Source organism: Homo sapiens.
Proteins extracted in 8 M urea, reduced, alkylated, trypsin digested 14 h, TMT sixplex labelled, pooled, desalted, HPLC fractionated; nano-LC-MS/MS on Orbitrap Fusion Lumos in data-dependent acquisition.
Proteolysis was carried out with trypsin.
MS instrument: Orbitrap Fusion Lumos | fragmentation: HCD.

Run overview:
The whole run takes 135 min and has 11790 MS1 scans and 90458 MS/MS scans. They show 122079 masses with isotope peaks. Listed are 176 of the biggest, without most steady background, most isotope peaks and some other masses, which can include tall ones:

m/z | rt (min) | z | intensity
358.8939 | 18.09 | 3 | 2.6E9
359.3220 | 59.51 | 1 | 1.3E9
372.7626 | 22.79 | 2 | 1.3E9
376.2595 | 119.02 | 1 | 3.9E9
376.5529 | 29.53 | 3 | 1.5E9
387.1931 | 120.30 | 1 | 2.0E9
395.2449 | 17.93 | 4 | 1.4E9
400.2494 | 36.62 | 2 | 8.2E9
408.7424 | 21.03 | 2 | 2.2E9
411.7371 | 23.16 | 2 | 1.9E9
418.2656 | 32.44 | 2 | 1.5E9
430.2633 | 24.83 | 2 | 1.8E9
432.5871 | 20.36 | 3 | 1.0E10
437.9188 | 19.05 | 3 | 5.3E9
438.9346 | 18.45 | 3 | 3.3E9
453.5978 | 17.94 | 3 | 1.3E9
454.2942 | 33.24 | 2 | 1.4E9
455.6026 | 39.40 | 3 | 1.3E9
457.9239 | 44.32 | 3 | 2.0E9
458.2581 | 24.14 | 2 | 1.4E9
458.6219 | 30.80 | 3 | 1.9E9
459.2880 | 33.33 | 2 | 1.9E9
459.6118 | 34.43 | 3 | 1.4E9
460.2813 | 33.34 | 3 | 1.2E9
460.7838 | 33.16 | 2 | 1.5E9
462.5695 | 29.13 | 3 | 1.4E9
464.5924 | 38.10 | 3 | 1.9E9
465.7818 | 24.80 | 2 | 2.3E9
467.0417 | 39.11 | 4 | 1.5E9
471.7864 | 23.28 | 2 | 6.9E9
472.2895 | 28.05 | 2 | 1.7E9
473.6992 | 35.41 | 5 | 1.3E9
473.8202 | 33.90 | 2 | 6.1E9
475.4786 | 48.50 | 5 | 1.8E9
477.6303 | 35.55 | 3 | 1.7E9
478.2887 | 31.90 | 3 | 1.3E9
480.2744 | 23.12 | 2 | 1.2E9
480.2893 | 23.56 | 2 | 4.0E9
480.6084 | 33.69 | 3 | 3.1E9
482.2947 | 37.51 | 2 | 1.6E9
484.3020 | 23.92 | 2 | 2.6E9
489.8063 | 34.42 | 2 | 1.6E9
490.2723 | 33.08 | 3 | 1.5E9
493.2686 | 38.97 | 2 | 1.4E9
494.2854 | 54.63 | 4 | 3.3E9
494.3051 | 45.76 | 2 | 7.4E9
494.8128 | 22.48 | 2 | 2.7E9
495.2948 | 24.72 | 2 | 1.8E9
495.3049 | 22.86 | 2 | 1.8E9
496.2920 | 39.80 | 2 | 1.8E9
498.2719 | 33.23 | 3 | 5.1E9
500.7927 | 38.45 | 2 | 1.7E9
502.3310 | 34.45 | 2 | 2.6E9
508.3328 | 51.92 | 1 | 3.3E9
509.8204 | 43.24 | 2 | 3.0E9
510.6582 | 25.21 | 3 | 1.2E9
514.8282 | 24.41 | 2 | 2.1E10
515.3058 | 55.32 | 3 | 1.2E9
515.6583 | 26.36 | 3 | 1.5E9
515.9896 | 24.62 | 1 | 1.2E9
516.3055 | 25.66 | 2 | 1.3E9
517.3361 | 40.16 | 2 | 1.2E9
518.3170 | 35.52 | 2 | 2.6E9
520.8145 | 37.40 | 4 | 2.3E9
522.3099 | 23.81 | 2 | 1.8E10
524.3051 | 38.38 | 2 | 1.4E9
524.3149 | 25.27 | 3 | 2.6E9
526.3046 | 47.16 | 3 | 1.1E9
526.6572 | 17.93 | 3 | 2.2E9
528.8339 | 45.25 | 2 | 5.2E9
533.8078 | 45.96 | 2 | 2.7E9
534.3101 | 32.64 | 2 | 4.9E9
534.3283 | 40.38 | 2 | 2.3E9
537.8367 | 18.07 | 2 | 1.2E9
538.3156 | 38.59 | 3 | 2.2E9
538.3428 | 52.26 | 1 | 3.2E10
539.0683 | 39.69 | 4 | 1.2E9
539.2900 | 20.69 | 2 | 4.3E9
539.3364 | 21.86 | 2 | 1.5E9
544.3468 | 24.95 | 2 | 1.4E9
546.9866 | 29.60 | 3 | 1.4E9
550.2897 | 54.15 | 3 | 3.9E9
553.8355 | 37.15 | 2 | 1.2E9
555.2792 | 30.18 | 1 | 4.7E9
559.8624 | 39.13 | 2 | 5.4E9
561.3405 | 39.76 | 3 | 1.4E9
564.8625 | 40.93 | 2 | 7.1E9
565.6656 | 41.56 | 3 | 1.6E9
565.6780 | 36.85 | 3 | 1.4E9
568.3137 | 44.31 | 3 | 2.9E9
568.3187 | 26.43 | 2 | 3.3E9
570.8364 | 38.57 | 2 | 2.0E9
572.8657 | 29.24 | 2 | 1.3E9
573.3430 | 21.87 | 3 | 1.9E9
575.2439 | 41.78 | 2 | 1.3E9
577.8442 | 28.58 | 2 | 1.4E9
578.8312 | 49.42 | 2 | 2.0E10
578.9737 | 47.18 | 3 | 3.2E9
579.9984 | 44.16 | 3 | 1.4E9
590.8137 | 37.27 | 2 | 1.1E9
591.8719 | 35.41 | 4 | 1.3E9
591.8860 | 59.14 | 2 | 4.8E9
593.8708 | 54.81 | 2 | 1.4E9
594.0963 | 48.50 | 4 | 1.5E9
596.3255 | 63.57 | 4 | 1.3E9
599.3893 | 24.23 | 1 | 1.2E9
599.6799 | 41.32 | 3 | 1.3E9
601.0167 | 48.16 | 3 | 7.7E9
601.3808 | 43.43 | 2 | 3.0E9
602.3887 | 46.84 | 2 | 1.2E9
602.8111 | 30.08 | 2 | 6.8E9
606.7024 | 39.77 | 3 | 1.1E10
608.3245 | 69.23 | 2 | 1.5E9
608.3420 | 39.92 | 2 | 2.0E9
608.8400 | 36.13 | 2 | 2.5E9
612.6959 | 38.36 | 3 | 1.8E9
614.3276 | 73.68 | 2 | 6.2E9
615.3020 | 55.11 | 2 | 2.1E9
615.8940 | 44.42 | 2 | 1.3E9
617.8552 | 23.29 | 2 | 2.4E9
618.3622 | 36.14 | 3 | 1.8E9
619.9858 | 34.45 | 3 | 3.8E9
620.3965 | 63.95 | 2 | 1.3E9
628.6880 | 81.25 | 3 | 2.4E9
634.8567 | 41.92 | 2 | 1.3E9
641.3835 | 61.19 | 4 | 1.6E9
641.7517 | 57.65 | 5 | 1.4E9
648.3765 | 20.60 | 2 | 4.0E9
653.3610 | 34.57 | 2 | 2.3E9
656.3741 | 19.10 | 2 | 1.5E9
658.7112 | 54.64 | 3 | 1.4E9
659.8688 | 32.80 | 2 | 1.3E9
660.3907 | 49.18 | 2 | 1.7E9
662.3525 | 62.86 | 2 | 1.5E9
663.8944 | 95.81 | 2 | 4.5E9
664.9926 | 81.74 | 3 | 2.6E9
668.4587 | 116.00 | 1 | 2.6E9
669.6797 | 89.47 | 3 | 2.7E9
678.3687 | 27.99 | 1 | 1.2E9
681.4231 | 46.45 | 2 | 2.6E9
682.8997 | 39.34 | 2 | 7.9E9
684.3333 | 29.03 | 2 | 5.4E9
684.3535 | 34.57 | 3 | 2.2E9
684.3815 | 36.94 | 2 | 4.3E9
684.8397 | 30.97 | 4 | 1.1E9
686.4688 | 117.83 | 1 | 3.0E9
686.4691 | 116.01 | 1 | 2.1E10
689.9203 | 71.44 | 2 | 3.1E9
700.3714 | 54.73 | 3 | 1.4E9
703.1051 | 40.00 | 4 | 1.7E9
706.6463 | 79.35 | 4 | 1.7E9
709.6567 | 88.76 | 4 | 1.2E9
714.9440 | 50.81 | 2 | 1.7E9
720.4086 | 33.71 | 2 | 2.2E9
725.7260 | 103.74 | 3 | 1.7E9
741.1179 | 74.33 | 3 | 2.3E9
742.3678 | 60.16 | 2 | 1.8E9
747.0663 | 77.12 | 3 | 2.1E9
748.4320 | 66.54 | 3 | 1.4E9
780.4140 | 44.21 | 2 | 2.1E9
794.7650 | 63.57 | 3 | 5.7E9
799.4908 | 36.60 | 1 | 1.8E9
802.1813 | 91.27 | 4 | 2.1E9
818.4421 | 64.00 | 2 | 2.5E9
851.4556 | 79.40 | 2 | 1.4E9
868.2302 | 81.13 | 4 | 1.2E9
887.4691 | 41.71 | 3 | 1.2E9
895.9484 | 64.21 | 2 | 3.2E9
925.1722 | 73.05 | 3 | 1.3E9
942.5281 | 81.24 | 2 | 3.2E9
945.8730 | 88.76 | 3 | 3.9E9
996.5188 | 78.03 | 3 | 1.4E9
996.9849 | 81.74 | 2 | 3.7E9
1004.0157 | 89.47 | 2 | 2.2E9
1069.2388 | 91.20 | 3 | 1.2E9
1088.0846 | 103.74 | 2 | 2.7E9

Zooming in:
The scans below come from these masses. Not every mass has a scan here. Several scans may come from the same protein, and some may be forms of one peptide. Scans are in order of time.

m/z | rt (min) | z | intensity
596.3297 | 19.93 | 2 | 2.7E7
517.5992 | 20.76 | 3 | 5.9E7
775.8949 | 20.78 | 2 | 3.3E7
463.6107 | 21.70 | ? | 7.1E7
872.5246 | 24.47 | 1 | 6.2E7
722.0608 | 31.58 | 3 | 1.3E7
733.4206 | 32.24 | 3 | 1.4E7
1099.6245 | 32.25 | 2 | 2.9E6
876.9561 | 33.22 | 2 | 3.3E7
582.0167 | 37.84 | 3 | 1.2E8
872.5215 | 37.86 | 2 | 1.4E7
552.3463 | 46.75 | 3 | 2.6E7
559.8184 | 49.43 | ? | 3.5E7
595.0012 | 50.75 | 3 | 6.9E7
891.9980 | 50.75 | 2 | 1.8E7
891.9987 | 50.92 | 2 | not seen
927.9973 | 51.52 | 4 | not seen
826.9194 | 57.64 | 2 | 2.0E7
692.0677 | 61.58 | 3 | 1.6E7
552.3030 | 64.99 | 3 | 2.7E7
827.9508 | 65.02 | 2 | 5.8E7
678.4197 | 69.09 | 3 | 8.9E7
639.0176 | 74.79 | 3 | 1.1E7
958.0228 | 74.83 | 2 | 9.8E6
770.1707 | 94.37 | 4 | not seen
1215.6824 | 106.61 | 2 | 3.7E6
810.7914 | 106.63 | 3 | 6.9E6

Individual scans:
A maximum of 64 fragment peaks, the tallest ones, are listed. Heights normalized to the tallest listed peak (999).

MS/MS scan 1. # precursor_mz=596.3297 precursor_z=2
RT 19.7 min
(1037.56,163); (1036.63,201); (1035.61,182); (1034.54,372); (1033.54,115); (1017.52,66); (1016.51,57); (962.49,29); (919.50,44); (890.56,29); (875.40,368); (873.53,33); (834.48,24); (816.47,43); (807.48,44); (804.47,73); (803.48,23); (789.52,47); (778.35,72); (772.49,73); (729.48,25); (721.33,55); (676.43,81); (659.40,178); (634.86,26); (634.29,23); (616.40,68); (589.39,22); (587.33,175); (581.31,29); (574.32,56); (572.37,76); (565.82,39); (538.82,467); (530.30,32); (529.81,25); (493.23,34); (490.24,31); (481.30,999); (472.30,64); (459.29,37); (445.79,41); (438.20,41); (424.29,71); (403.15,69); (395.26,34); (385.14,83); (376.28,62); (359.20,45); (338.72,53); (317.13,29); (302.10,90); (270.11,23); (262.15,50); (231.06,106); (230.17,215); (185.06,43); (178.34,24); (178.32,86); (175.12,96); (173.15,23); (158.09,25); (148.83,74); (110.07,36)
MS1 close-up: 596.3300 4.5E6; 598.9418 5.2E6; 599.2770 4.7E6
Explained peaks:
ion	m/z
y1	175.12
y3	589.39
y4	676.43
y4++	338.72
y5	789.52
y5++	395.26
y6	890.56
y6++	445.79
y7++	481.30
y8++	538.82
b2	231.06
b3	302.10
b4	403.15
y1-NH3	158.09
y3-NH3	572.37
y4-NH3	659.40
y5-NH3	772.49
y6-NH3	873.53
y7-H2O++	472.30
y8-NH3++	530.30
b4-H2O	385.14
precursor-H2O++	587.33
cleaved tag	230.17
Sequence: DDATLSGK[+229.1629]R, 99%
From: 28 kDa heat- and acid-stable phosphoprotein (PDAP1, Q13442)

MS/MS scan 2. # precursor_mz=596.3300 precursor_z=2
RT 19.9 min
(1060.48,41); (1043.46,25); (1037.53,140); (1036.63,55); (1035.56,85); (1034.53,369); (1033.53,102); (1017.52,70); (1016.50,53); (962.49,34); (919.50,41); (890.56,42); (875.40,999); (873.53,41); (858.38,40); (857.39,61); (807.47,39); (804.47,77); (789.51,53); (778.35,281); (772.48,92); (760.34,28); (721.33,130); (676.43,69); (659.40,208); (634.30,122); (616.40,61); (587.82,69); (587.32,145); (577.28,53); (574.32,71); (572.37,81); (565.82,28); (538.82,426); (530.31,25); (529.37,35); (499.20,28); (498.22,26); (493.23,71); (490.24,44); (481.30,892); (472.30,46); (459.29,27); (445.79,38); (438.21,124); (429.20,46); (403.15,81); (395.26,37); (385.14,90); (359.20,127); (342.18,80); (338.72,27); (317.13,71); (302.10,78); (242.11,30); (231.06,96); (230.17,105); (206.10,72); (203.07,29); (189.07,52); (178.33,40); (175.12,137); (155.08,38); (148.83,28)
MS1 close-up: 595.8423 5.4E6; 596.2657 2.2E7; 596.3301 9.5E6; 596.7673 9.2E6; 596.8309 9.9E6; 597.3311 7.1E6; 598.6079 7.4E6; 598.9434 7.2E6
The same precursor as scan 1 and at about the same time. Shared peaks include scan 1's y4, y4++, y5, y5++, y6, y6++, y7++ and y8++.
Explained peaks:
ion	m/z
y1	175.12
y4	676.43
y4++	338.72
y5	789.51
y5++	395.26
y6	890.56
y6++	445.79
y7++	481.30
y8++	538.82
b2	231.06
b3	302.10
b4	403.15
y3-NH3	572.37
y4-NH3	659.40
y5-NH3	772.48
y6-NH3	873.53
y7-H2O++	472.30
y8-NH3++	530.31
b4-H2O	385.14
b5-H2O	498.22
a2	203.07
precursor-H2O++	587.32
precursor-NH3++	587.82
cleaved tag	230.17
Sequence: DDATLSGK[+229.1629]R, 99%
From: 28 kDa heat- and acid-stable phosphoprotein (PDAP1, Q13442)

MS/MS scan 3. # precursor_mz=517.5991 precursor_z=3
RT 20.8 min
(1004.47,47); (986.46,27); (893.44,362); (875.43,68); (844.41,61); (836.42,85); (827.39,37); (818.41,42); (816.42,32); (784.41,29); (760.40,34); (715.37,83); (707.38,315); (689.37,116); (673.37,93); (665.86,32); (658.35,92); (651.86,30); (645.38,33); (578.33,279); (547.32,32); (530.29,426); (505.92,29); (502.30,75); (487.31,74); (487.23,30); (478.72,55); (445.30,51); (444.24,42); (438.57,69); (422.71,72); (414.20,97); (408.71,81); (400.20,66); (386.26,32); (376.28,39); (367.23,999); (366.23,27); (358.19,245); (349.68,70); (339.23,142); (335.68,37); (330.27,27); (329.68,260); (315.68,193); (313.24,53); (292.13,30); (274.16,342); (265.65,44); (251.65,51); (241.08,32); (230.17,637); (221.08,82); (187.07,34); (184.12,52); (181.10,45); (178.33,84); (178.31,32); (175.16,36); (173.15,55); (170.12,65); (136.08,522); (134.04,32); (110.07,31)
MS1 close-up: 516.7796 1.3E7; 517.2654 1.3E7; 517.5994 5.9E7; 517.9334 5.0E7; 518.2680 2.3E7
Explained peaks:
ion	m/z
y1	134.04
y2	221.08
y3	578.33
y4	707.38
y5	836.42
y6	893.44
b1	367.23
b1++	184.12
b2	530.29
b2++	265.65
b3	658.35
b3++	329.68
b4	715.37
b4++	358.19
b5	844.41
b5++	422.71
b6++	487.23
b7++	665.86
y4-H2O	689.37
y5-H2O	818.41
y6-H2O	875.43
y7-NH3	1004.47
b4-NH3++	349.68
b5-NH3	827.39
b5-NH3++	414.20
b6-NH3++	478.72
a1	339.23
a2	502.30
a5	816.42
GE internal	187.07
YQ internal	292.13
K[+229.1629]S internal	445.30
EK[+229.1629] internal	487.31
GEEK[+229.1629] internal	673.37
imm H	110.07
imm Y	136.08
cleaved tag	230.17
Sequence: [+229.1629]-HYQGEEK[+229.1629]SD, 99%
From: General transcription factor IIF subunit 2 (GTF2F2, P13984)

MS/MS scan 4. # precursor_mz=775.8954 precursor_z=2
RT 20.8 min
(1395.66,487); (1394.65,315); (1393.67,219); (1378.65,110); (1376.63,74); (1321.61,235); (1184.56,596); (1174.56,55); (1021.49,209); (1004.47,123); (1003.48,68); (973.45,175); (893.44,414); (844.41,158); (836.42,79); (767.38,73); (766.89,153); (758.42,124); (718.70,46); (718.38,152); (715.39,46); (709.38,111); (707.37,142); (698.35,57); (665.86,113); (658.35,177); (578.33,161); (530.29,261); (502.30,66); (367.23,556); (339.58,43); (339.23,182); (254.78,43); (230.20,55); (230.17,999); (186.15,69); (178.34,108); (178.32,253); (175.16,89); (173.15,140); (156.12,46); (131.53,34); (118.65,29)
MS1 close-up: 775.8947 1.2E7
The same neutral mass as scan 3, in a different charge state and at about the same time. Recurring here: scan 3's b2, b3, b5, b7++, y3, y4, y5 and y6.
Explained peaks:
ion	m/z
y3	578.33
y4	707.37
y5	836.42
y6	893.44
y7	1021.49
y8	1184.56
b1	367.23
b2	530.29
b3	658.35
b5	844.41
b6	973.45
b7++	665.86
b8++	709.38
y7-H2O	1003.48
y7-NH3	1004.47
b4-NH3	698.35
a1	339.23
a2	502.30
precursor-H2O++	766.89
precursor-NH3++	767.38
cleaved tag	230.17
Sequence: [+229.1629]-HYQGEEK[+229.1629]SD, 99%
From: General transcription factor IIF subunit 2 (GTF2F2, P13984)

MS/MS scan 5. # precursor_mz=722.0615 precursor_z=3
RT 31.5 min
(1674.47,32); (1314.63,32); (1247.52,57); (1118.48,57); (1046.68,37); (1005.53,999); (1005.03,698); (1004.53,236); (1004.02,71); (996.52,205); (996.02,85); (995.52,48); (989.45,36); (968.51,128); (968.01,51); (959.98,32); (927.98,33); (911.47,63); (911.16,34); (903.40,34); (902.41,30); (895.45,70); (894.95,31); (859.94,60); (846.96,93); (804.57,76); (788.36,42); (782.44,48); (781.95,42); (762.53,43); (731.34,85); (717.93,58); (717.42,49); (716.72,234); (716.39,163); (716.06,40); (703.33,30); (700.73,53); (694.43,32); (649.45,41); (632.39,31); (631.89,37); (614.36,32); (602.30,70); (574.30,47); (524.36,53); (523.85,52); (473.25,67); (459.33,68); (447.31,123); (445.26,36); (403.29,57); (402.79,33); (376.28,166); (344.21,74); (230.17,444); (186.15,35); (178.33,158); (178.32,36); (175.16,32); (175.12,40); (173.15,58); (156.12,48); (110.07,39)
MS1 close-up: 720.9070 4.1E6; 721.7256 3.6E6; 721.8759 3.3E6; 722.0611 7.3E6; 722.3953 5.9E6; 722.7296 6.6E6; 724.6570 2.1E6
Explained peaks:
ion	m/z
y1	376.28
y2	447.31
y3	804.57
y3++	402.79
y4++	459.33
y5	1046.68
y5++	523.85
y7++	631.89
y9++	717.42
y10++	781.95
b1	344.21
b2	473.25
b3	602.30
b4	731.34
b5	788.36
b6	902.41
b7	989.45
b8	1118.48
b9	1247.52
b12++	894.95
a2	445.26
a3	574.30
precursor-H2O+++	716.06
precursor-NH3+++	716.39
cleaved tag	230.17
y5++ isotope	524.36
precursor-NH3+++ isotope	716.72
y9++ isotope	717.93
y10++ isotope	782.44
b6 isotope	903.40
Sequence: [+229.1629]-NEEEGNSEEIK[+229.1629]AK[+229.1629], 99%
From: CAAX prenyl protease 1 homolog (ZMPSTE24, O75844)

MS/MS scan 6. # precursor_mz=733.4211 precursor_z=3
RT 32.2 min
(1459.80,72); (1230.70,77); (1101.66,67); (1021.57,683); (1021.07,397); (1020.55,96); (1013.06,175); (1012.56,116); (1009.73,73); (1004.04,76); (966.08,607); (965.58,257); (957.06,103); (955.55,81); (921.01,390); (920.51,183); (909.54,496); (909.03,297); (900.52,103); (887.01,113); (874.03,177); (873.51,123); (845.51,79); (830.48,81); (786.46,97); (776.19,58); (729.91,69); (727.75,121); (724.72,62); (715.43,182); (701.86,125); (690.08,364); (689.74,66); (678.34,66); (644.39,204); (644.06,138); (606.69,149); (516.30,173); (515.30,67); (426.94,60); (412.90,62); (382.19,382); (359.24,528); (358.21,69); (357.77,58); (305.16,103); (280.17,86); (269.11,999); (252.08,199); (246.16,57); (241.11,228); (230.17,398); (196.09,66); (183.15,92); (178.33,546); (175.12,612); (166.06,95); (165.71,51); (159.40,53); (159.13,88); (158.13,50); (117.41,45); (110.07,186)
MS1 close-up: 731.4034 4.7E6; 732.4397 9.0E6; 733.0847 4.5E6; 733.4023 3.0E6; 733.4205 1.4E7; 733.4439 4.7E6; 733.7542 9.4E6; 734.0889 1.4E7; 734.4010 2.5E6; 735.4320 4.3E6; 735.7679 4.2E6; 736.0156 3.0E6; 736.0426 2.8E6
Explained peaks:
ion	m/z
y1	175.12
y2	246.16
y3	359.24
y8	1101.66
y9	1230.70
y12++	873.51
y13++	909.03
y14++	965.58
y14+++	644.06
y15+++	689.74
b2	269.11
b3	382.19
b13++	920.51
y13-NH3++	900.52
y14-NH3++	957.06
a2	241.11
precursor-NH3+++	727.75
imm H	110.07
cleaved tag	230.17
y14+++ isotope	644.39
y13++ isotope	909.54
b13++ isotope	921.01
Sequence: MHLAGK[+229.1629]TEQAK[+229.1629]ADLAR, 99%
From: 28 kDa heat- and acid-stable phosphoprotein (PDAP1, Q13442)

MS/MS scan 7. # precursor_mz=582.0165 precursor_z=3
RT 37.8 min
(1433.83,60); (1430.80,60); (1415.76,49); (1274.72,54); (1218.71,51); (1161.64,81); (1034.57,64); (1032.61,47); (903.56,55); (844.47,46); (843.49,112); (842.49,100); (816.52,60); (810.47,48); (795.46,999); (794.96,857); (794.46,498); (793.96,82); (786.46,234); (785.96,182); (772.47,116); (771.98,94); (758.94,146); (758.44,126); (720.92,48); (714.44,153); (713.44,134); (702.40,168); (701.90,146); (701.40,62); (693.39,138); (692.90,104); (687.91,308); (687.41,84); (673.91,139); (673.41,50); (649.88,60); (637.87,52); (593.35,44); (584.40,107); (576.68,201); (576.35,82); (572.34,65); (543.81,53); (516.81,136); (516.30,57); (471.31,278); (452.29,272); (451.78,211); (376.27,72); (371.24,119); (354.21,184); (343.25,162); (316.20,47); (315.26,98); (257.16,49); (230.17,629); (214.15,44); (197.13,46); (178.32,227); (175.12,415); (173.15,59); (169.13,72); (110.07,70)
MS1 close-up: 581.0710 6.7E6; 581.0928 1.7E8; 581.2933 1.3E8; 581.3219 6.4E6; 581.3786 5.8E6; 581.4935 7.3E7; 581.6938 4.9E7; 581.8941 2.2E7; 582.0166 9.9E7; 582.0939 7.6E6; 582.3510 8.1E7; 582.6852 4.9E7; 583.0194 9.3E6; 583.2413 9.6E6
Explained peaks:
ion	m/z
y1	175.12
y3	371.24
y6++	451.78
y7++	516.30
y10++	701.40
b1	343.25
b2	471.31
b3	584.40
b4	713.44
b5	842.49
b8++	687.41
y2-NH3	257.16
y3-NH3	354.21
a1	315.26
precursor-NH3+++	576.35
cleaved tag	230.17
Sequence: [+229.1629]-LQIEESSK[+229.1629]PVR, 99%
From: General transcription factor IIF subunit 2 (GTF2F2, P13984)

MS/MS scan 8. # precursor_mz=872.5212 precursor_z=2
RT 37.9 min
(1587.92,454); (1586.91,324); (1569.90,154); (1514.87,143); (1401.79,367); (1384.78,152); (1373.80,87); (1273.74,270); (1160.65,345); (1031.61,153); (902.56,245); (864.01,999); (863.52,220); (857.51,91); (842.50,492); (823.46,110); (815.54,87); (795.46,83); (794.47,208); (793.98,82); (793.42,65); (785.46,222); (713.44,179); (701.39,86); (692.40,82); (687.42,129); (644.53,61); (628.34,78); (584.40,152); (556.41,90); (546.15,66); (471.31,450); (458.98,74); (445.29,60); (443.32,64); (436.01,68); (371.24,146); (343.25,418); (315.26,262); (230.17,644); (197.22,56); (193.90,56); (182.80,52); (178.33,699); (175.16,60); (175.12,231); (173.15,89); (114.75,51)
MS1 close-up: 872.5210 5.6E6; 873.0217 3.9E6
The same neutral mass as scan 7, in a different charge state and at about the same time. The peaks in common include scan 7's b1, b2, b3, b4, b8++, y1, y3 and y10++.
Explained peaks:
ion	m/z
y1	175.12
y3	371.24
y5	815.54
y6	902.56
y7	1031.61
y8	1160.65
y9	1273.74
y10	1401.79
y10++	701.39
b1	343.25
b2	471.31
b3	584.40
b4	713.44
b8	1373.80
b8++	687.42
b10++	785.46
y10-NH3	1384.78
y10-H2O++	692.40
a1	315.26
a2	443.32
a3	556.41
precursor-H2O++	863.52
precursor-NH3++	864.01
cleaved tag	230.17
Sequence: [+229.1629]-LQIEESSK[+229.1629]PVR, 99%
From: General transcription factor IIF subunit 2 (GTF2F2, P13984)

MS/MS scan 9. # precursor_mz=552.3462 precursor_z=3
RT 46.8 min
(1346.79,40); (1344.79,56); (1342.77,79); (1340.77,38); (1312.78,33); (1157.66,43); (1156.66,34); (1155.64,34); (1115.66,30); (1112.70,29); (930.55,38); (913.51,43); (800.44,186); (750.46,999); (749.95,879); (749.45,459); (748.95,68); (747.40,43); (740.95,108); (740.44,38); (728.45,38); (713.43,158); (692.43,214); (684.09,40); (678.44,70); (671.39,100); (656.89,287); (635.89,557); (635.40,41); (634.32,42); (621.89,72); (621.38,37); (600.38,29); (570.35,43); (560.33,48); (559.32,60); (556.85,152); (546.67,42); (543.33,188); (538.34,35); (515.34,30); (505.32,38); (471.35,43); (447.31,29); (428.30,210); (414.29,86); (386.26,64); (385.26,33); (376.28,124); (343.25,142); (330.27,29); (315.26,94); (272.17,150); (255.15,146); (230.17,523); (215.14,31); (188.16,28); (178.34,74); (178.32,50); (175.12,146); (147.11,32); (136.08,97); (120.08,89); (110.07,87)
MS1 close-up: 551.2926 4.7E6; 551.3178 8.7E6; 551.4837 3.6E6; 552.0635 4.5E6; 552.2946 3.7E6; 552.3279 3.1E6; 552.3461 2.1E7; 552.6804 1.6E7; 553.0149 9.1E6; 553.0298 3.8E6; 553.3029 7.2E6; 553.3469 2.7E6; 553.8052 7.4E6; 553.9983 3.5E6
Explained peaks:
ion	m/z
y1	175.12
y2	272.17
y3	385.26
y5++	428.30
y7	1112.70
y7++	556.85
y8++	621.38
y9	1312.78
y9++	656.89
b1	343.25
b2	414.29
b3	543.33
b4	671.39
b5	800.44
b6	913.51
b7++	635.89
b8++	692.43
y2-NH3	255.15
a1	315.26
a3	515.34
precursor-NH3+++	546.67
QELK[+229.1629] internal	728.45
cleaved tag	230.17
Sequence: [+229.1629]-IAEQELK[+229.1629]IPR, 99%
From: Nesprin-2 (SYNE2, Q8WXH0)

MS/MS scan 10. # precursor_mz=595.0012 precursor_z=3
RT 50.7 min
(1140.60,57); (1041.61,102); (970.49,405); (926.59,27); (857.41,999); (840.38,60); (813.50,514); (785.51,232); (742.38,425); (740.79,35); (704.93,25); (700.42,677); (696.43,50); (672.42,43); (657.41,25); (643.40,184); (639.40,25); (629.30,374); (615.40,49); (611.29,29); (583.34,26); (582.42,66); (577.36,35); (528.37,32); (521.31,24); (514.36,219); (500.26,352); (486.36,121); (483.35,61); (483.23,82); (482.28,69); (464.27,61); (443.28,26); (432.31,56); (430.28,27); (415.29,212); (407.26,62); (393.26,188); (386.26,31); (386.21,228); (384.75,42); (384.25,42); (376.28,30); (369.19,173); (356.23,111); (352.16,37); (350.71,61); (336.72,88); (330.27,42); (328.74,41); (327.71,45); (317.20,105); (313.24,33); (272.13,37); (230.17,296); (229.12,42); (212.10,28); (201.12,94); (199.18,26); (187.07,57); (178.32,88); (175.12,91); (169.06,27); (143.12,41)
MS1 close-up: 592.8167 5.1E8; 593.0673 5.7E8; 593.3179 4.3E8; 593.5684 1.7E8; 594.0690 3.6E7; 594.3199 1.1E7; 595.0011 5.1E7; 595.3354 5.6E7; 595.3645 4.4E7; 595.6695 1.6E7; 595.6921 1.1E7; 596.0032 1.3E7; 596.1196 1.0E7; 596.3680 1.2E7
Explained peaks:
ion	m/z
y1	175.12
y3	386.21
y4	500.26
y5	629.30
y6	742.38
y7	857.41
y8	970.49
y10	1140.60
b2	415.29
b3	514.36
b4	643.40
b5	700.42
b5++	350.71
b6	813.50
b6++	407.26
b7	926.59
b8	1041.61
b8++	521.31
y2-NH3	272.13
y3-NH3	369.19
y4-NH3	483.23
y5-H2O	611.29
y7-NH3	840.38
a1	330.27
a3	486.36
a4	615.40
a5	672.42
a6	785.51
EG-H2O internal	169.06
EG internal	187.07
VE-CO internal	201.12
NP internal	212.10
VE internal	229.12
cleaved tag	230.17
Sequence: K[+229.1629]GVEGLIDIENPNR, 99%
From: 28 kDa heat- and acid-stable phosphoprotein (PDAP1, Q13442)

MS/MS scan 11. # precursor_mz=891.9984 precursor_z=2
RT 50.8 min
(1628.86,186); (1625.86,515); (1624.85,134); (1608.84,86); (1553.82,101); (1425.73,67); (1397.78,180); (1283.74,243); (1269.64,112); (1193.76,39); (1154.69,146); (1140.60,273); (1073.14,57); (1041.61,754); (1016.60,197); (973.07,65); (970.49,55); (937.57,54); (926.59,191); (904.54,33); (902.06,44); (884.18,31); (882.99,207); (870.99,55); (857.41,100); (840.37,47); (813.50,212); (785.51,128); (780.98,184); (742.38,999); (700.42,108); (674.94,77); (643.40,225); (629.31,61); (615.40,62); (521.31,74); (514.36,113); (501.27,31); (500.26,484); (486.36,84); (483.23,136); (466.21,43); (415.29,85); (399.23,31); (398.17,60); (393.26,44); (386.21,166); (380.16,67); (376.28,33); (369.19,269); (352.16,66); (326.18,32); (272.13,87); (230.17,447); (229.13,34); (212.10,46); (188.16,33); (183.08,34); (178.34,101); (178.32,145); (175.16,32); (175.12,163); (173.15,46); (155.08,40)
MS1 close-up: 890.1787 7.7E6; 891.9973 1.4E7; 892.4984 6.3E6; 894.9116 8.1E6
Same neutral mass as scan 10, at another charge and at about the same time. A modification may sit on another residue here, which would move the fragments between the two sites. Recurring here: that scan's y1, y3, y4, y5, y6, y7, y8 and y10.
Explained peaks:
ion	m/z
y1	175.12
y3	386.21
y4	500.26
y5	629.31
y6	742.38
y7	857.41
y8	970.49
y10	1140.60
y11	1269.64
y13	1425.73
b2	415.29
b3	514.36
b4	643.40
b5	700.42
b6	813.50
b7	926.59
b8	1041.61
b8++	521.31
b9	1154.69
b10	1283.74
b11	1397.78
y2-NH3	272.13
y3-NH3	369.19
y4-NH3	483.23
a3	486.36
a4	615.40
a6	785.51
precursor-H2O++	882.99
NP internal	212.10
cleaved tag	230.17
Sequence: [+229.1629]-KGVEGLIDIENPNR, 60%; else K[+229.1629]GVEGLIDIENPNR, 35%
Positional isomers that this scan does not fully resolve.
From: 28 kDa heat- and acid-stable phosphoprotein (PDAP1, Q13442)

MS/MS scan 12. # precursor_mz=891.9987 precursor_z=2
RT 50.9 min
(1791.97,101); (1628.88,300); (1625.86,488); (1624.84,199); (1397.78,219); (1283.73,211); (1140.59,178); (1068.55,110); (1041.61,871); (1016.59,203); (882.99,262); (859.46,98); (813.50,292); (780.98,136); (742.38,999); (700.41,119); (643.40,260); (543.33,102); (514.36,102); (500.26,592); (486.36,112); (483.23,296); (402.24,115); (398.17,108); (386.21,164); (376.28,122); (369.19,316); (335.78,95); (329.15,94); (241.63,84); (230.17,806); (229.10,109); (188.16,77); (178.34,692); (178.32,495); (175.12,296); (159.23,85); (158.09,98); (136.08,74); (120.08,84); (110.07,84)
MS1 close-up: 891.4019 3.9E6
Same neutral mass as scan 10, in a different charge state and at about the same time. A modification may sit on another residue here, which would move the fragments between the two sites. Recurring here: scan 10's b4, b6, b8, y1, y3, y4, y6 and y10.
Explained peaks:
ion	m/z
y1	175.12
y3	386.21
y4	500.26
y6	742.38
y10	1140.59
b3	514.36
b4	643.40
b6	813.50
b8	1041.61
b10	1283.73
b11	1397.78
y1-NH3	158.09
y3-NH3	369.19
y4-NH3	483.23
a3	486.36
precursor-H2O++	882.99
cleaved tag	230.17
Sequence: [+229.1629]-KGVEGLIDIENPNR, 90%; else K[+229.1629]GVEGLIDIENPNR, 5%
Positional isomers that this scan does not fully resolve.
From: 28 kDa heat- and acid-stable phosphoprotein (PDAP1, Q13442)

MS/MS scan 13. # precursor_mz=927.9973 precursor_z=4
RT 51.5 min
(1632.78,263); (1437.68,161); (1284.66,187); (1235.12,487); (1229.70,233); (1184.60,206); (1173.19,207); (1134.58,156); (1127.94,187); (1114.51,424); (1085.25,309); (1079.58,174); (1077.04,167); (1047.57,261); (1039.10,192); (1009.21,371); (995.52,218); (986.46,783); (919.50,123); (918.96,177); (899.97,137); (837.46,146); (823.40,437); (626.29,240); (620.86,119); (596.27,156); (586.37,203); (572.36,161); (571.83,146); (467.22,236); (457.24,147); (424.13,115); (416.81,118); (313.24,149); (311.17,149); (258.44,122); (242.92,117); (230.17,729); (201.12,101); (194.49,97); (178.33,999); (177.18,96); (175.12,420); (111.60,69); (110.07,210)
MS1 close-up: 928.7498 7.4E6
Explained peaks:
ion	m/z
y1	175.12
y3	467.22
y4	596.27
y6	823.40
y7	986.46
y8	1114.51
y9++	626.29
y13	1632.78
y14++	995.52
y15++	1077.04
y17++	1184.60
y18++	1235.12
y19++	1284.66
b2	201.12
b4	457.24
b14++	1039.10
b18++	1229.70
b3-H2O	311.17
DK[+229.1629]V internal	572.36
LDK[+229.1629] internal	586.37
imm H	110.07
cleaved tag	230.17
Sequence: LSQQLDK[+229.1629]VVTTNYK[+229.1629]PVANHQYNIEYER, 99%
From: General transcription factor IIF subunit 2 (GTF2F2, P13984)

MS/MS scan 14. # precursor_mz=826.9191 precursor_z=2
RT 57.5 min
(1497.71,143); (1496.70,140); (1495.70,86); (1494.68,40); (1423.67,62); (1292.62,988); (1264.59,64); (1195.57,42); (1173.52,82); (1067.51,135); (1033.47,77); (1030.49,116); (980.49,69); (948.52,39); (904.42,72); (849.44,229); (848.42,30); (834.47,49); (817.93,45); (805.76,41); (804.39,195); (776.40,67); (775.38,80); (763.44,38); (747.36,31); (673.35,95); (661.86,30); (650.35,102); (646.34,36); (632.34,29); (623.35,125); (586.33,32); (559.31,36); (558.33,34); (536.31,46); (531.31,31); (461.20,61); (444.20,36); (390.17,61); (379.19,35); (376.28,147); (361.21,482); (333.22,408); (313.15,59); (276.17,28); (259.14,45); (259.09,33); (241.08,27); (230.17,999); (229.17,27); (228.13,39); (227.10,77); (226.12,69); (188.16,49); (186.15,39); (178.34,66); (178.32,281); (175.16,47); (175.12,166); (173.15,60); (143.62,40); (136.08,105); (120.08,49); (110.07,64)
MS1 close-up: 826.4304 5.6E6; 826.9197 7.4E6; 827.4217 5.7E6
Explained peaks:
ion	m/z
y1	175.12
y2	276.17
y5	623.35
y7	849.44
y8	980.49
y9	1067.51
y10	1195.57
y11	1292.62
b1	361.21
b3	586.33
b4	673.35
b5	804.39
b7	1030.49
b9	1264.59
y2-NH3	259.14
a1	333.22
a3	558.33
a5	776.40
PQ internal	226.12
PE internal	227.10
PQS internal	313.15
PEY internal	390.17
PEYA internal	461.20
imm Y	136.08
cleaved tag	230.17
Sequence: [+229.1629]-MPQSMPEYALTR, 99%
From: Lon protease homolog 2, peroxisomal (LONP2, Q86WA8)

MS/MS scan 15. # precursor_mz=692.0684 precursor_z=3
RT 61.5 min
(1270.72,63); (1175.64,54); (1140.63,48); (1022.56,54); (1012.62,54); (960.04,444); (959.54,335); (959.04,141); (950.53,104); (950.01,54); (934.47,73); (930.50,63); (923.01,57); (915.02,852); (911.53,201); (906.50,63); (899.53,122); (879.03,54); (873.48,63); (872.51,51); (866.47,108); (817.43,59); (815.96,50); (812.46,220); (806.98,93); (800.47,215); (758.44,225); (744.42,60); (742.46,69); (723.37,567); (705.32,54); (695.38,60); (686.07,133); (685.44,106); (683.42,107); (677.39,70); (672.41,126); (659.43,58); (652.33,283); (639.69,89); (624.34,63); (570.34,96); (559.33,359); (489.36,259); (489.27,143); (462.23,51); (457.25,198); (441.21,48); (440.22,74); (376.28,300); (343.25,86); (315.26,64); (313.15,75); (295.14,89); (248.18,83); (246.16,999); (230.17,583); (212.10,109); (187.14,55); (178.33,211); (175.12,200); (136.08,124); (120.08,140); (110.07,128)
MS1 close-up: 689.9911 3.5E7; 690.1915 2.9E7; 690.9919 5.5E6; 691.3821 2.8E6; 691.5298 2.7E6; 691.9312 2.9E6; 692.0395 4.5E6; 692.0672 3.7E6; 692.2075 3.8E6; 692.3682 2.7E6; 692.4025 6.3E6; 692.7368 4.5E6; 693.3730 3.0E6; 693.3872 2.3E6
Explained peaks:
ion	m/z
y1	175.12
y2	246.16
y4	462.23
y6	705.32
y11++	758.44
y12++	815.96
y13++	866.47
b1	343.25
b3	559.33
b4	672.41
b5	800.47
b6	899.53
b7	1012.62
b8++	685.44
b9++	742.46
b10++	806.98
b12++	915.02
b12-NH3++	906.50
a1	315.26
precursor-H2O+++	686.07
cleaved tag	230.17
Sequence: [+229.1629]-LTDLQVIK[+229.1629]NETDAR, 99%
From: Nesprin-2 (SYNE2, Q8WXH0)

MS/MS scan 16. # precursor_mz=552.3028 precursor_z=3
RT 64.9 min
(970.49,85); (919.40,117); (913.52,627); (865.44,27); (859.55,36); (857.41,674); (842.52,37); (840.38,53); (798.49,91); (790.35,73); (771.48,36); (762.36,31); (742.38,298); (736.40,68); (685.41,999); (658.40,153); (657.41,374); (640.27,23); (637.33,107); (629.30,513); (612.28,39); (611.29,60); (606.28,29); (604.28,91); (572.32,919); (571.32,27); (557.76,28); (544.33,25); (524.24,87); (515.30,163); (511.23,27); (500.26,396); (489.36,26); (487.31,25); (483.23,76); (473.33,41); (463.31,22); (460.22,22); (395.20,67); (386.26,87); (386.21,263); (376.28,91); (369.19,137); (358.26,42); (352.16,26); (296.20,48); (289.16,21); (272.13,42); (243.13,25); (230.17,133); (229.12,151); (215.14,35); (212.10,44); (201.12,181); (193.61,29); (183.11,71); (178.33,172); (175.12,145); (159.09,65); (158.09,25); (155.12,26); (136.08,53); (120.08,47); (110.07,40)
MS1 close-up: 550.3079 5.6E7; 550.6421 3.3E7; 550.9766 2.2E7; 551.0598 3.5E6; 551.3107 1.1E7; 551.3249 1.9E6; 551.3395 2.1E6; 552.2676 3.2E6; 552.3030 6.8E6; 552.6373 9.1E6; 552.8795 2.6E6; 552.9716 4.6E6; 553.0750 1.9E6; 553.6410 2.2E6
Relative to scan 10, this peptide measures about 128.10 Da lighter. The peaks in common include scan 10's y1, y3, y4, y5, y6, y7 and y8. Shifted by that mass: that scan's b3 to 386.26 (b2 here), b4 to 515.30 (b3 here), b5 to 572.32 (b4 here), b6 to 685.41 (b5 here), b7 to 798.49 (b6 here).
Explained peaks:
ion	m/z
y1	175.12
y2	289.16
y3	386.21
y3++	193.61
y4	500.26
y5	629.30
y6	742.38
y7	857.41
y8	970.49
b2	386.26
b3	515.30
b4	572.32
b5	685.41
b6	798.49
b7	913.52
y1-NH3	158.09
y2-NH3	272.13
y3-NH3	369.19
y4-NH3	483.23
y5-H2O	611.29
y5-NH3	612.28
y7-NH3	840.38
a2	358.26
a3	487.31
a5	657.41
VE-CO internal	201.12
NP internal	212.10
IE-CO internal	215.14
VE internal	229.12
IE internal	243.13
cleaved tag	230.17
Sequence: [+229.1629]-GVEGLIDIENPNR, 99%
From: 28 kDa heat- and acid-stable phosphoprotein (PDAP1, Q13442)
Likely also present: [+229.1629]-DDGSWEVIEGYR, 3+, precursor 552.27. Ions: y3 395.20, b2 460.22, y4 524.24, b4 604.28, y5 637.33, y6 736.40, y7 865.44, b6 919.40

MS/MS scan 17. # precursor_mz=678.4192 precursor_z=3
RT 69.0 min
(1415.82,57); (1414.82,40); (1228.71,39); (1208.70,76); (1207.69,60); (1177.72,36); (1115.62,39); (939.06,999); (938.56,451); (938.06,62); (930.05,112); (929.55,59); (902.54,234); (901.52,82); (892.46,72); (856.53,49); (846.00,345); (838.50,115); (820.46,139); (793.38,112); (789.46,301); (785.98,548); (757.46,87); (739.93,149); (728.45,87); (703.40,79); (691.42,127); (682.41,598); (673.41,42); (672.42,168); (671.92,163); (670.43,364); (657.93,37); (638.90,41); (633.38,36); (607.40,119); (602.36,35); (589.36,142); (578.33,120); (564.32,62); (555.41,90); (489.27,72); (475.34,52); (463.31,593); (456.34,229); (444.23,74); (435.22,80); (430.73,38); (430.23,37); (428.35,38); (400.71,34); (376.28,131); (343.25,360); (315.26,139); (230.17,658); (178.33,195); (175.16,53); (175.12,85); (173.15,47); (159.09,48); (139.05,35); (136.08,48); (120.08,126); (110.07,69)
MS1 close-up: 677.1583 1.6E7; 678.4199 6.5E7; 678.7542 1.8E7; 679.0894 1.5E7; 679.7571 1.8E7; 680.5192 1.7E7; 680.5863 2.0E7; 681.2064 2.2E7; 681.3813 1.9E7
Explained peaks:
ion	m/z
y1	376.28
y2	463.31
y3	578.33
y4	691.42
y5	820.46
y6	1177.72
y6++	589.36
y7++	638.90
y8++	682.41
y9++	739.93
y10++	789.46
y11++	846.00
b1	343.25
b2	456.34
b3	555.41
b4	670.43
b5	757.46
b6	856.53
b7++	607.40
b8++	671.92
b10++	785.98
y4-H2O	673.41
a1	315.26
a2	428.35
precursor-H2O+++	672.42
cleaved tag	230.17
Sequence: [+229.1629]-LIVDSVK[+229.1629]ELDSK[+229.1629], 99%
From: Double-strand-break repair protein rad21 homolog (RAD21, O60216)

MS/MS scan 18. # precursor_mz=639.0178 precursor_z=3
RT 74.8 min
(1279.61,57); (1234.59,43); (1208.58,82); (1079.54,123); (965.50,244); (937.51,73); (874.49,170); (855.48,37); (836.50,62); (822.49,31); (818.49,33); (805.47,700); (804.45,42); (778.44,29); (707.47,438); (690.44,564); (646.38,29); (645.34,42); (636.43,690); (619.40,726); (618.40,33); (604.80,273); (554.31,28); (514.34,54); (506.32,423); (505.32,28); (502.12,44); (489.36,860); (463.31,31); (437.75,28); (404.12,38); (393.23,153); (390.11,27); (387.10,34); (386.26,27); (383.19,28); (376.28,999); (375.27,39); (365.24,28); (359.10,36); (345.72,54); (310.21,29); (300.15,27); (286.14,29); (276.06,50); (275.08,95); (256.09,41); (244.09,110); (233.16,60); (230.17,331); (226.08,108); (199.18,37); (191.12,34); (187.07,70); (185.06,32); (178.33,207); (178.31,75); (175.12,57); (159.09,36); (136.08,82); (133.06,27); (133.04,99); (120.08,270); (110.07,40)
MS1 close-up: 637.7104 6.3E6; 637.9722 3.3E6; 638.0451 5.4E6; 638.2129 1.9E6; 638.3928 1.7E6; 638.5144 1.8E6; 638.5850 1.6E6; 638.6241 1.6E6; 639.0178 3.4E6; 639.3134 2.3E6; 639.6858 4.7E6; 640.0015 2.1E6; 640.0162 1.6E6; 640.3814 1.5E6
Explained peaks:
ion	m/z
y1	376.28
y2	489.36
y3	636.43
y4	707.47
y5	836.50
b1	393.23
b2	506.32
b3	619.40
b4	690.44
b5	805.47
b6	965.50
b7	1079.54
b8	1208.58
b9	1279.61
y3-NH3++	310.21
y4-NH3++	345.72
y5-H2O	818.49
y8-NH3++	604.80
a1	365.24
a6	937.51
AD internal	187.07
NE-H2O internal	226.08
NE internal	244.09
C[+57.0215]N internal	275.08
DC[+57.0215] internal	276.06
LAD internal	300.15
DC[+57.0215]N internal	390.11
C[+57.0215]NE internal	404.12
imm F	120.08
imm C(cam)	133.04
imm Y	136.08
cleaved tag	230.17
Sequence: [+229.1629]-YLLADC[+57.0215]NEAFIK[+229.1629], 99%
From: Double-strand-break repair protein rad21 homolog (RAD21, O60216)

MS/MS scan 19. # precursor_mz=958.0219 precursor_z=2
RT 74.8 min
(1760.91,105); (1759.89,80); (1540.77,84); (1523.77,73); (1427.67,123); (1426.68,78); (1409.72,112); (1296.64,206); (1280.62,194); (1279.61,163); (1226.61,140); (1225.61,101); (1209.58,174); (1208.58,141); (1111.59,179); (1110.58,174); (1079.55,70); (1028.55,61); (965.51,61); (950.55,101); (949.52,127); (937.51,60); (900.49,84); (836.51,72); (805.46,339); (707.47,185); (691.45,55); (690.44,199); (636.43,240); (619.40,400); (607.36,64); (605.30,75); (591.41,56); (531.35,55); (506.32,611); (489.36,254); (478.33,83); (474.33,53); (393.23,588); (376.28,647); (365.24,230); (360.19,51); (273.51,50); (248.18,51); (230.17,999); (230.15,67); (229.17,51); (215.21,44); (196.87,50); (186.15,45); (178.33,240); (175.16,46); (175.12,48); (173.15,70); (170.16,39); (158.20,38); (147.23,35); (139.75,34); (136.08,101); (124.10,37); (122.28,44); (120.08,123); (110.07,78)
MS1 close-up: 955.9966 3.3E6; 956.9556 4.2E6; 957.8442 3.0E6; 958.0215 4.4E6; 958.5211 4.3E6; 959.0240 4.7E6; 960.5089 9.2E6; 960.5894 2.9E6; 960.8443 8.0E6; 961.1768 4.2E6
The same neutral mass as scan 18, at another charge and at about the same time. Shared peaks include that scan's b7, b8, b9, y1, y2, y3, y4 and y5.
Explained peaks:
ion	m/z
y1	376.28
y2	489.36
y3	636.43
y4	707.47
y5	836.51
y6	950.55
y7	1110.58
y8	1225.61
y9	1296.64
y10	1409.72
b1	393.23
b2	506.32
b3	619.40
b4	690.44
b5	805.46
b7	1079.55
b8	1208.58
b9	1279.61
b10	1426.68
a1	365.24
a2	478.33
a3	591.41
precursor-NH3++	949.52
imm F	120.08
imm Y	136.08
cleaved tag	230.17
y7 isotope	1111.59
b8 isotope	1209.58
y8 isotope	1226.61
b9 isotope	1280.62
b10 isotope	1427.67
Sequence: [+229.1629]-YLLADC[+57.0215]NEAFIK[+229.1629], 99%
From: Double-strand-break repair protein rad21 homolog (RAD21, O60216)

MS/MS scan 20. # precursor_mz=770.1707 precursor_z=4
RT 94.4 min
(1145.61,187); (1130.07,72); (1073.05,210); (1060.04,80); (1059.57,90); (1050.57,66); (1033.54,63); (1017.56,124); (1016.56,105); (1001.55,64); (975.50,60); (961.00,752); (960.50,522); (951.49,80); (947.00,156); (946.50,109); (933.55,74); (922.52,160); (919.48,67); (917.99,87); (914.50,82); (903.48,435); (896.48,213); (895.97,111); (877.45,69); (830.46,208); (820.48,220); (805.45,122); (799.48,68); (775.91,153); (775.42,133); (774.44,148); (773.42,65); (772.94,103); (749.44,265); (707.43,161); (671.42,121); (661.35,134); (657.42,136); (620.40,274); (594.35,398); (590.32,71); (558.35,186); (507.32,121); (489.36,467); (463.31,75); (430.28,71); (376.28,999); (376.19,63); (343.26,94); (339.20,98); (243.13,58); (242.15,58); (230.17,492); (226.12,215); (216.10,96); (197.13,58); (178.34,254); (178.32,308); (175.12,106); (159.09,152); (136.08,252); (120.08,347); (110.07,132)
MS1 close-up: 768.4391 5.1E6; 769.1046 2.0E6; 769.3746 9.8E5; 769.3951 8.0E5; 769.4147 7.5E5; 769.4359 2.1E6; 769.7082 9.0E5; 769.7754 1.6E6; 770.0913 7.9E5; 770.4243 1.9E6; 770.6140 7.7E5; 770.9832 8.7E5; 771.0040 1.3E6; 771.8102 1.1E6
Explained peaks:
ion	m/z
y1	376.28
y2	489.36
y3	620.40
y4	749.44
y5	820.48
y6	933.55
b1	343.26
b2	430.28
b3	558.35
b4	671.42
b5	799.48
b6	914.50
b7	1001.55
b9++	772.94
b10++	830.46
b11++	895.97
b12++	960.50
b14++	1073.05
b12-H2O++	951.49
PQL internal	339.20
imm W	159.09
cleaved tag	230.17
b11++ isotope	896.48
b12++ isotope	961.00
Sequence: [+229.1629]-ISQLQDSWK[+229.1629]DMEPQLAEMIK[+229.1629], 99%
From: Nesprin-2 (SYNE2, Q8WXH0)

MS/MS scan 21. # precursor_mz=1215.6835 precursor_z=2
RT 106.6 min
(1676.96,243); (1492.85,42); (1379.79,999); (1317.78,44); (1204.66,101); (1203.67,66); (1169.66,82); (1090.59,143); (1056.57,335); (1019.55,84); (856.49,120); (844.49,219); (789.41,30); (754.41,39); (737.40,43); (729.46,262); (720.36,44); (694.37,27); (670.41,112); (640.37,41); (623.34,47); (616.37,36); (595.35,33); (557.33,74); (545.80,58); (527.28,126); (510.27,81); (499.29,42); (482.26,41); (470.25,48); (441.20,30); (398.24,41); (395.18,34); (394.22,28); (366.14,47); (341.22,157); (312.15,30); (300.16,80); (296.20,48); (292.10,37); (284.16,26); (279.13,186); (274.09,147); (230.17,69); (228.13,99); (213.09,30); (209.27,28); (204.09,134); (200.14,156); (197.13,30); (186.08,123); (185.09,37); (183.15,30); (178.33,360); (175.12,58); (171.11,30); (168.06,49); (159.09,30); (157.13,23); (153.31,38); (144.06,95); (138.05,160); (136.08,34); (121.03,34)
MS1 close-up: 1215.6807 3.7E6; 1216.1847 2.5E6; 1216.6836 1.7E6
Explained peaks:
ion	m/z
y1	175.12
y5	616.37
y6	729.46
y7	844.49
y9	1056.57
y10	1169.66
y12	1379.79
y13	1492.85
y15	1676.96
b2	228.13
b3	341.22
b4	398.24
b5	527.28
b6	640.37
b7	754.41
b6-NH3	623.34
a2	200.14
a5	499.29
LG internal	171.11
PS internal	185.09
PD internal	213.09
LGE internal	300.16
LPDD internal	441.20
Sequence: NLLGELNPSIPLLPDDILSQIR, 99%
From: Nesprin-2 (SYNE2, Q8WXH0)

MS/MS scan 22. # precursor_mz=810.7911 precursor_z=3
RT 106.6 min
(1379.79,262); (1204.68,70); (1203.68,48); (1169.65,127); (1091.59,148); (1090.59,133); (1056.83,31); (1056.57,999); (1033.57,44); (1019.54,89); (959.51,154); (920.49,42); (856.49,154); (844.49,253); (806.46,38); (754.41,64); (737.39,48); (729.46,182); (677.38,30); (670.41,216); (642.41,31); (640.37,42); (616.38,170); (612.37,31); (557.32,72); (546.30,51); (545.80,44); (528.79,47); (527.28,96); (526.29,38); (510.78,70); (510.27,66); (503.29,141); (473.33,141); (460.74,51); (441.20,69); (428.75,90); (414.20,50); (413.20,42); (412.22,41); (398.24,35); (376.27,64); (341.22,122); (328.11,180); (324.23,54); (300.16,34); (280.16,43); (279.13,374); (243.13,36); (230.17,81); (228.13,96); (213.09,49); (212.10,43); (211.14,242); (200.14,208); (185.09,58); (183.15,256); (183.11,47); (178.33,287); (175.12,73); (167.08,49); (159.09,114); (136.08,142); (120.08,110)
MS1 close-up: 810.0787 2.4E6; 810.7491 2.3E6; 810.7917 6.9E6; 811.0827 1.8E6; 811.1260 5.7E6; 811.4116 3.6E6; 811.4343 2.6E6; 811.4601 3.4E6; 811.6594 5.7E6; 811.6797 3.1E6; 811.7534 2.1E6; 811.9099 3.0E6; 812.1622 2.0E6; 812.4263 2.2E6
Same neutral mass as scan 21, at another charge and at about the same time. Recurring here: scan 21's b7, y1, y5, y6, y7, y9, y10 and y12.
Explained peaks:
ion	m/z
y1	175.12
y4	503.29
y5	616.38
y6	729.46
y7	844.49
y8	959.51
y9	1056.57
y9++	528.79
y10	1169.65
y12	1379.79
b2	228.13
b3	341.22
b4	398.24
b5	527.28
b6	640.37
b7	754.41
b10-H2O	1033.57
a2	200.14
a6	612.37
PS-H2O internal	167.08
IP-CO internal	183.15
PS internal	185.09
IP internal	211.14
NP internal	212.10
PD internal	213.09
EL internal	243.13
LGE internal	300.16
IPL internal	324.23
PDD internal	328.11
LNPS internal	412.22
GELN internal	414.20
LPDD internal	441.20
Sequence: NLLGELNPSIPLLPDDILSQIR, 99%
From: Nesprin-2 (SYNE2, Q8WXH0)

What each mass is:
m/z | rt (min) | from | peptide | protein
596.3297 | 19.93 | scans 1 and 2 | DDATLSGK[+229.1629]R | PDAP1
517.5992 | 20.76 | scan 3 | [+229.1629]-HYQGEEK[+229.1629]SD | GTF2F2
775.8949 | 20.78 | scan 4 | [+229.1629]-HYQGEEK[+229.1629]SD | GTF2F2
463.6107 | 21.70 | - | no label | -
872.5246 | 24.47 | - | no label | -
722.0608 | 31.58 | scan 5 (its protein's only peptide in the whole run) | [+229.1629]-NEEEGNSEEIK[+229.1629]AK[+229.1629] | ZMPSTE24 (rests on one peptide)
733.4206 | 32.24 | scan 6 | MHLAGK[+229.1629]TEQAK[+229.1629]ADLAR | PDAP1
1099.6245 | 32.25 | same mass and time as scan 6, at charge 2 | MHLAGK[+229.1629]TEQAK[+229.1629]ADLAR | PDAP1
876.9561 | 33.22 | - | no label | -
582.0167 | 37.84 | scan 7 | [+229.1629]-LQIEESSK[+229.1629]PVR | GTF2F2
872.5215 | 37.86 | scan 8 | [+229.1629]-LQIEESSK[+229.1629]PVR | GTF2F2
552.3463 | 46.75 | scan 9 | [+229.1629]-IAEQELK[+229.1629]IPR | SYNE2
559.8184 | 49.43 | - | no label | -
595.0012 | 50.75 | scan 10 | K[+229.1629]GVEGLIDIENPNR | PDAP1
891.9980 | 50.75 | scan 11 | [+229.1629]-KGVEGLIDIENPNR (site uncertain) | PDAP1
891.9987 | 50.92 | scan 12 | [+229.1629]-KGVEGLIDIENPNR (site uncertain) | PDAP1
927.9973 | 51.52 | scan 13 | LSQQLDK[+229.1629]VVTTNYK[+229.1629]PVANHQYNIEYER | GTF2F2
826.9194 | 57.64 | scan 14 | [+229.1629]-MPQSMPEYALTR | LONP2
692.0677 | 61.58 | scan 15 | [+229.1629]-LTDLQVIK[+229.1629]NETDAR | SYNE2
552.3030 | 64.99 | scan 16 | [+229.1629]-GVEGLIDIENPNR | PDAP1
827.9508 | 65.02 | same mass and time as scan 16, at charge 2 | [+229.1629]-GVEGLIDIENPNR | PDAP1
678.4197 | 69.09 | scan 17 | [+229.1629]-LIVDSVK[+229.1629]ELDSK[+229.1629] | RAD21
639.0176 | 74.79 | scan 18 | [+229.1629]-YLLADC[+57.0215]NEAFIK[+229.1629] | RAD21
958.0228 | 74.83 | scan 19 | [+229.1629]-YLLADC[+57.0215]NEAFIK[+229.1629] | RAD21
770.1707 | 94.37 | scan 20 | [+229.1629]-ISQLQDSWK[+229.1629]DMEPQLAEMIK[+229.1629] | SYNE2
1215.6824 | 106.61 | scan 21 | NLLGELNPSIPLLPDDILSQIR | SYNE2
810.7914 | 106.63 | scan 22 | NLLGELNPSIPLLPDDILSQIR | SYNE2

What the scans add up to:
- Scans 1, 2, 6, 10, 11, 12 and 16: 4 peptides of 28 kDa heat- and acid-stable phosphoprotein (PDAP1, Q13442). These scans cover residues 75-88, 127-142 and 165-173 of its 181 residues.
- Scans 3, 4, 7, 8 and 13: 3 peptides of General transcription factor IIF subunit 2 (GTF2F2, P13984). These scans cover residues 130-167 and 241-249 of its 249 residues.
- Scans 9, 15, 20, 21 and 22: 4 peptides of Nesprin-2 (SYNE2, Q8WXH0). These scans cover residues 248-257, 1156-1169, 2745-2766 and 5784-5803 of its 6885 residues.
- Scans 17, 18 and 19: 2 peptides of Double-strand-break repair protein rad21 homolog (RAD21, O60216). These scans cover residues 73-84 and 324-335 of its 631 residues.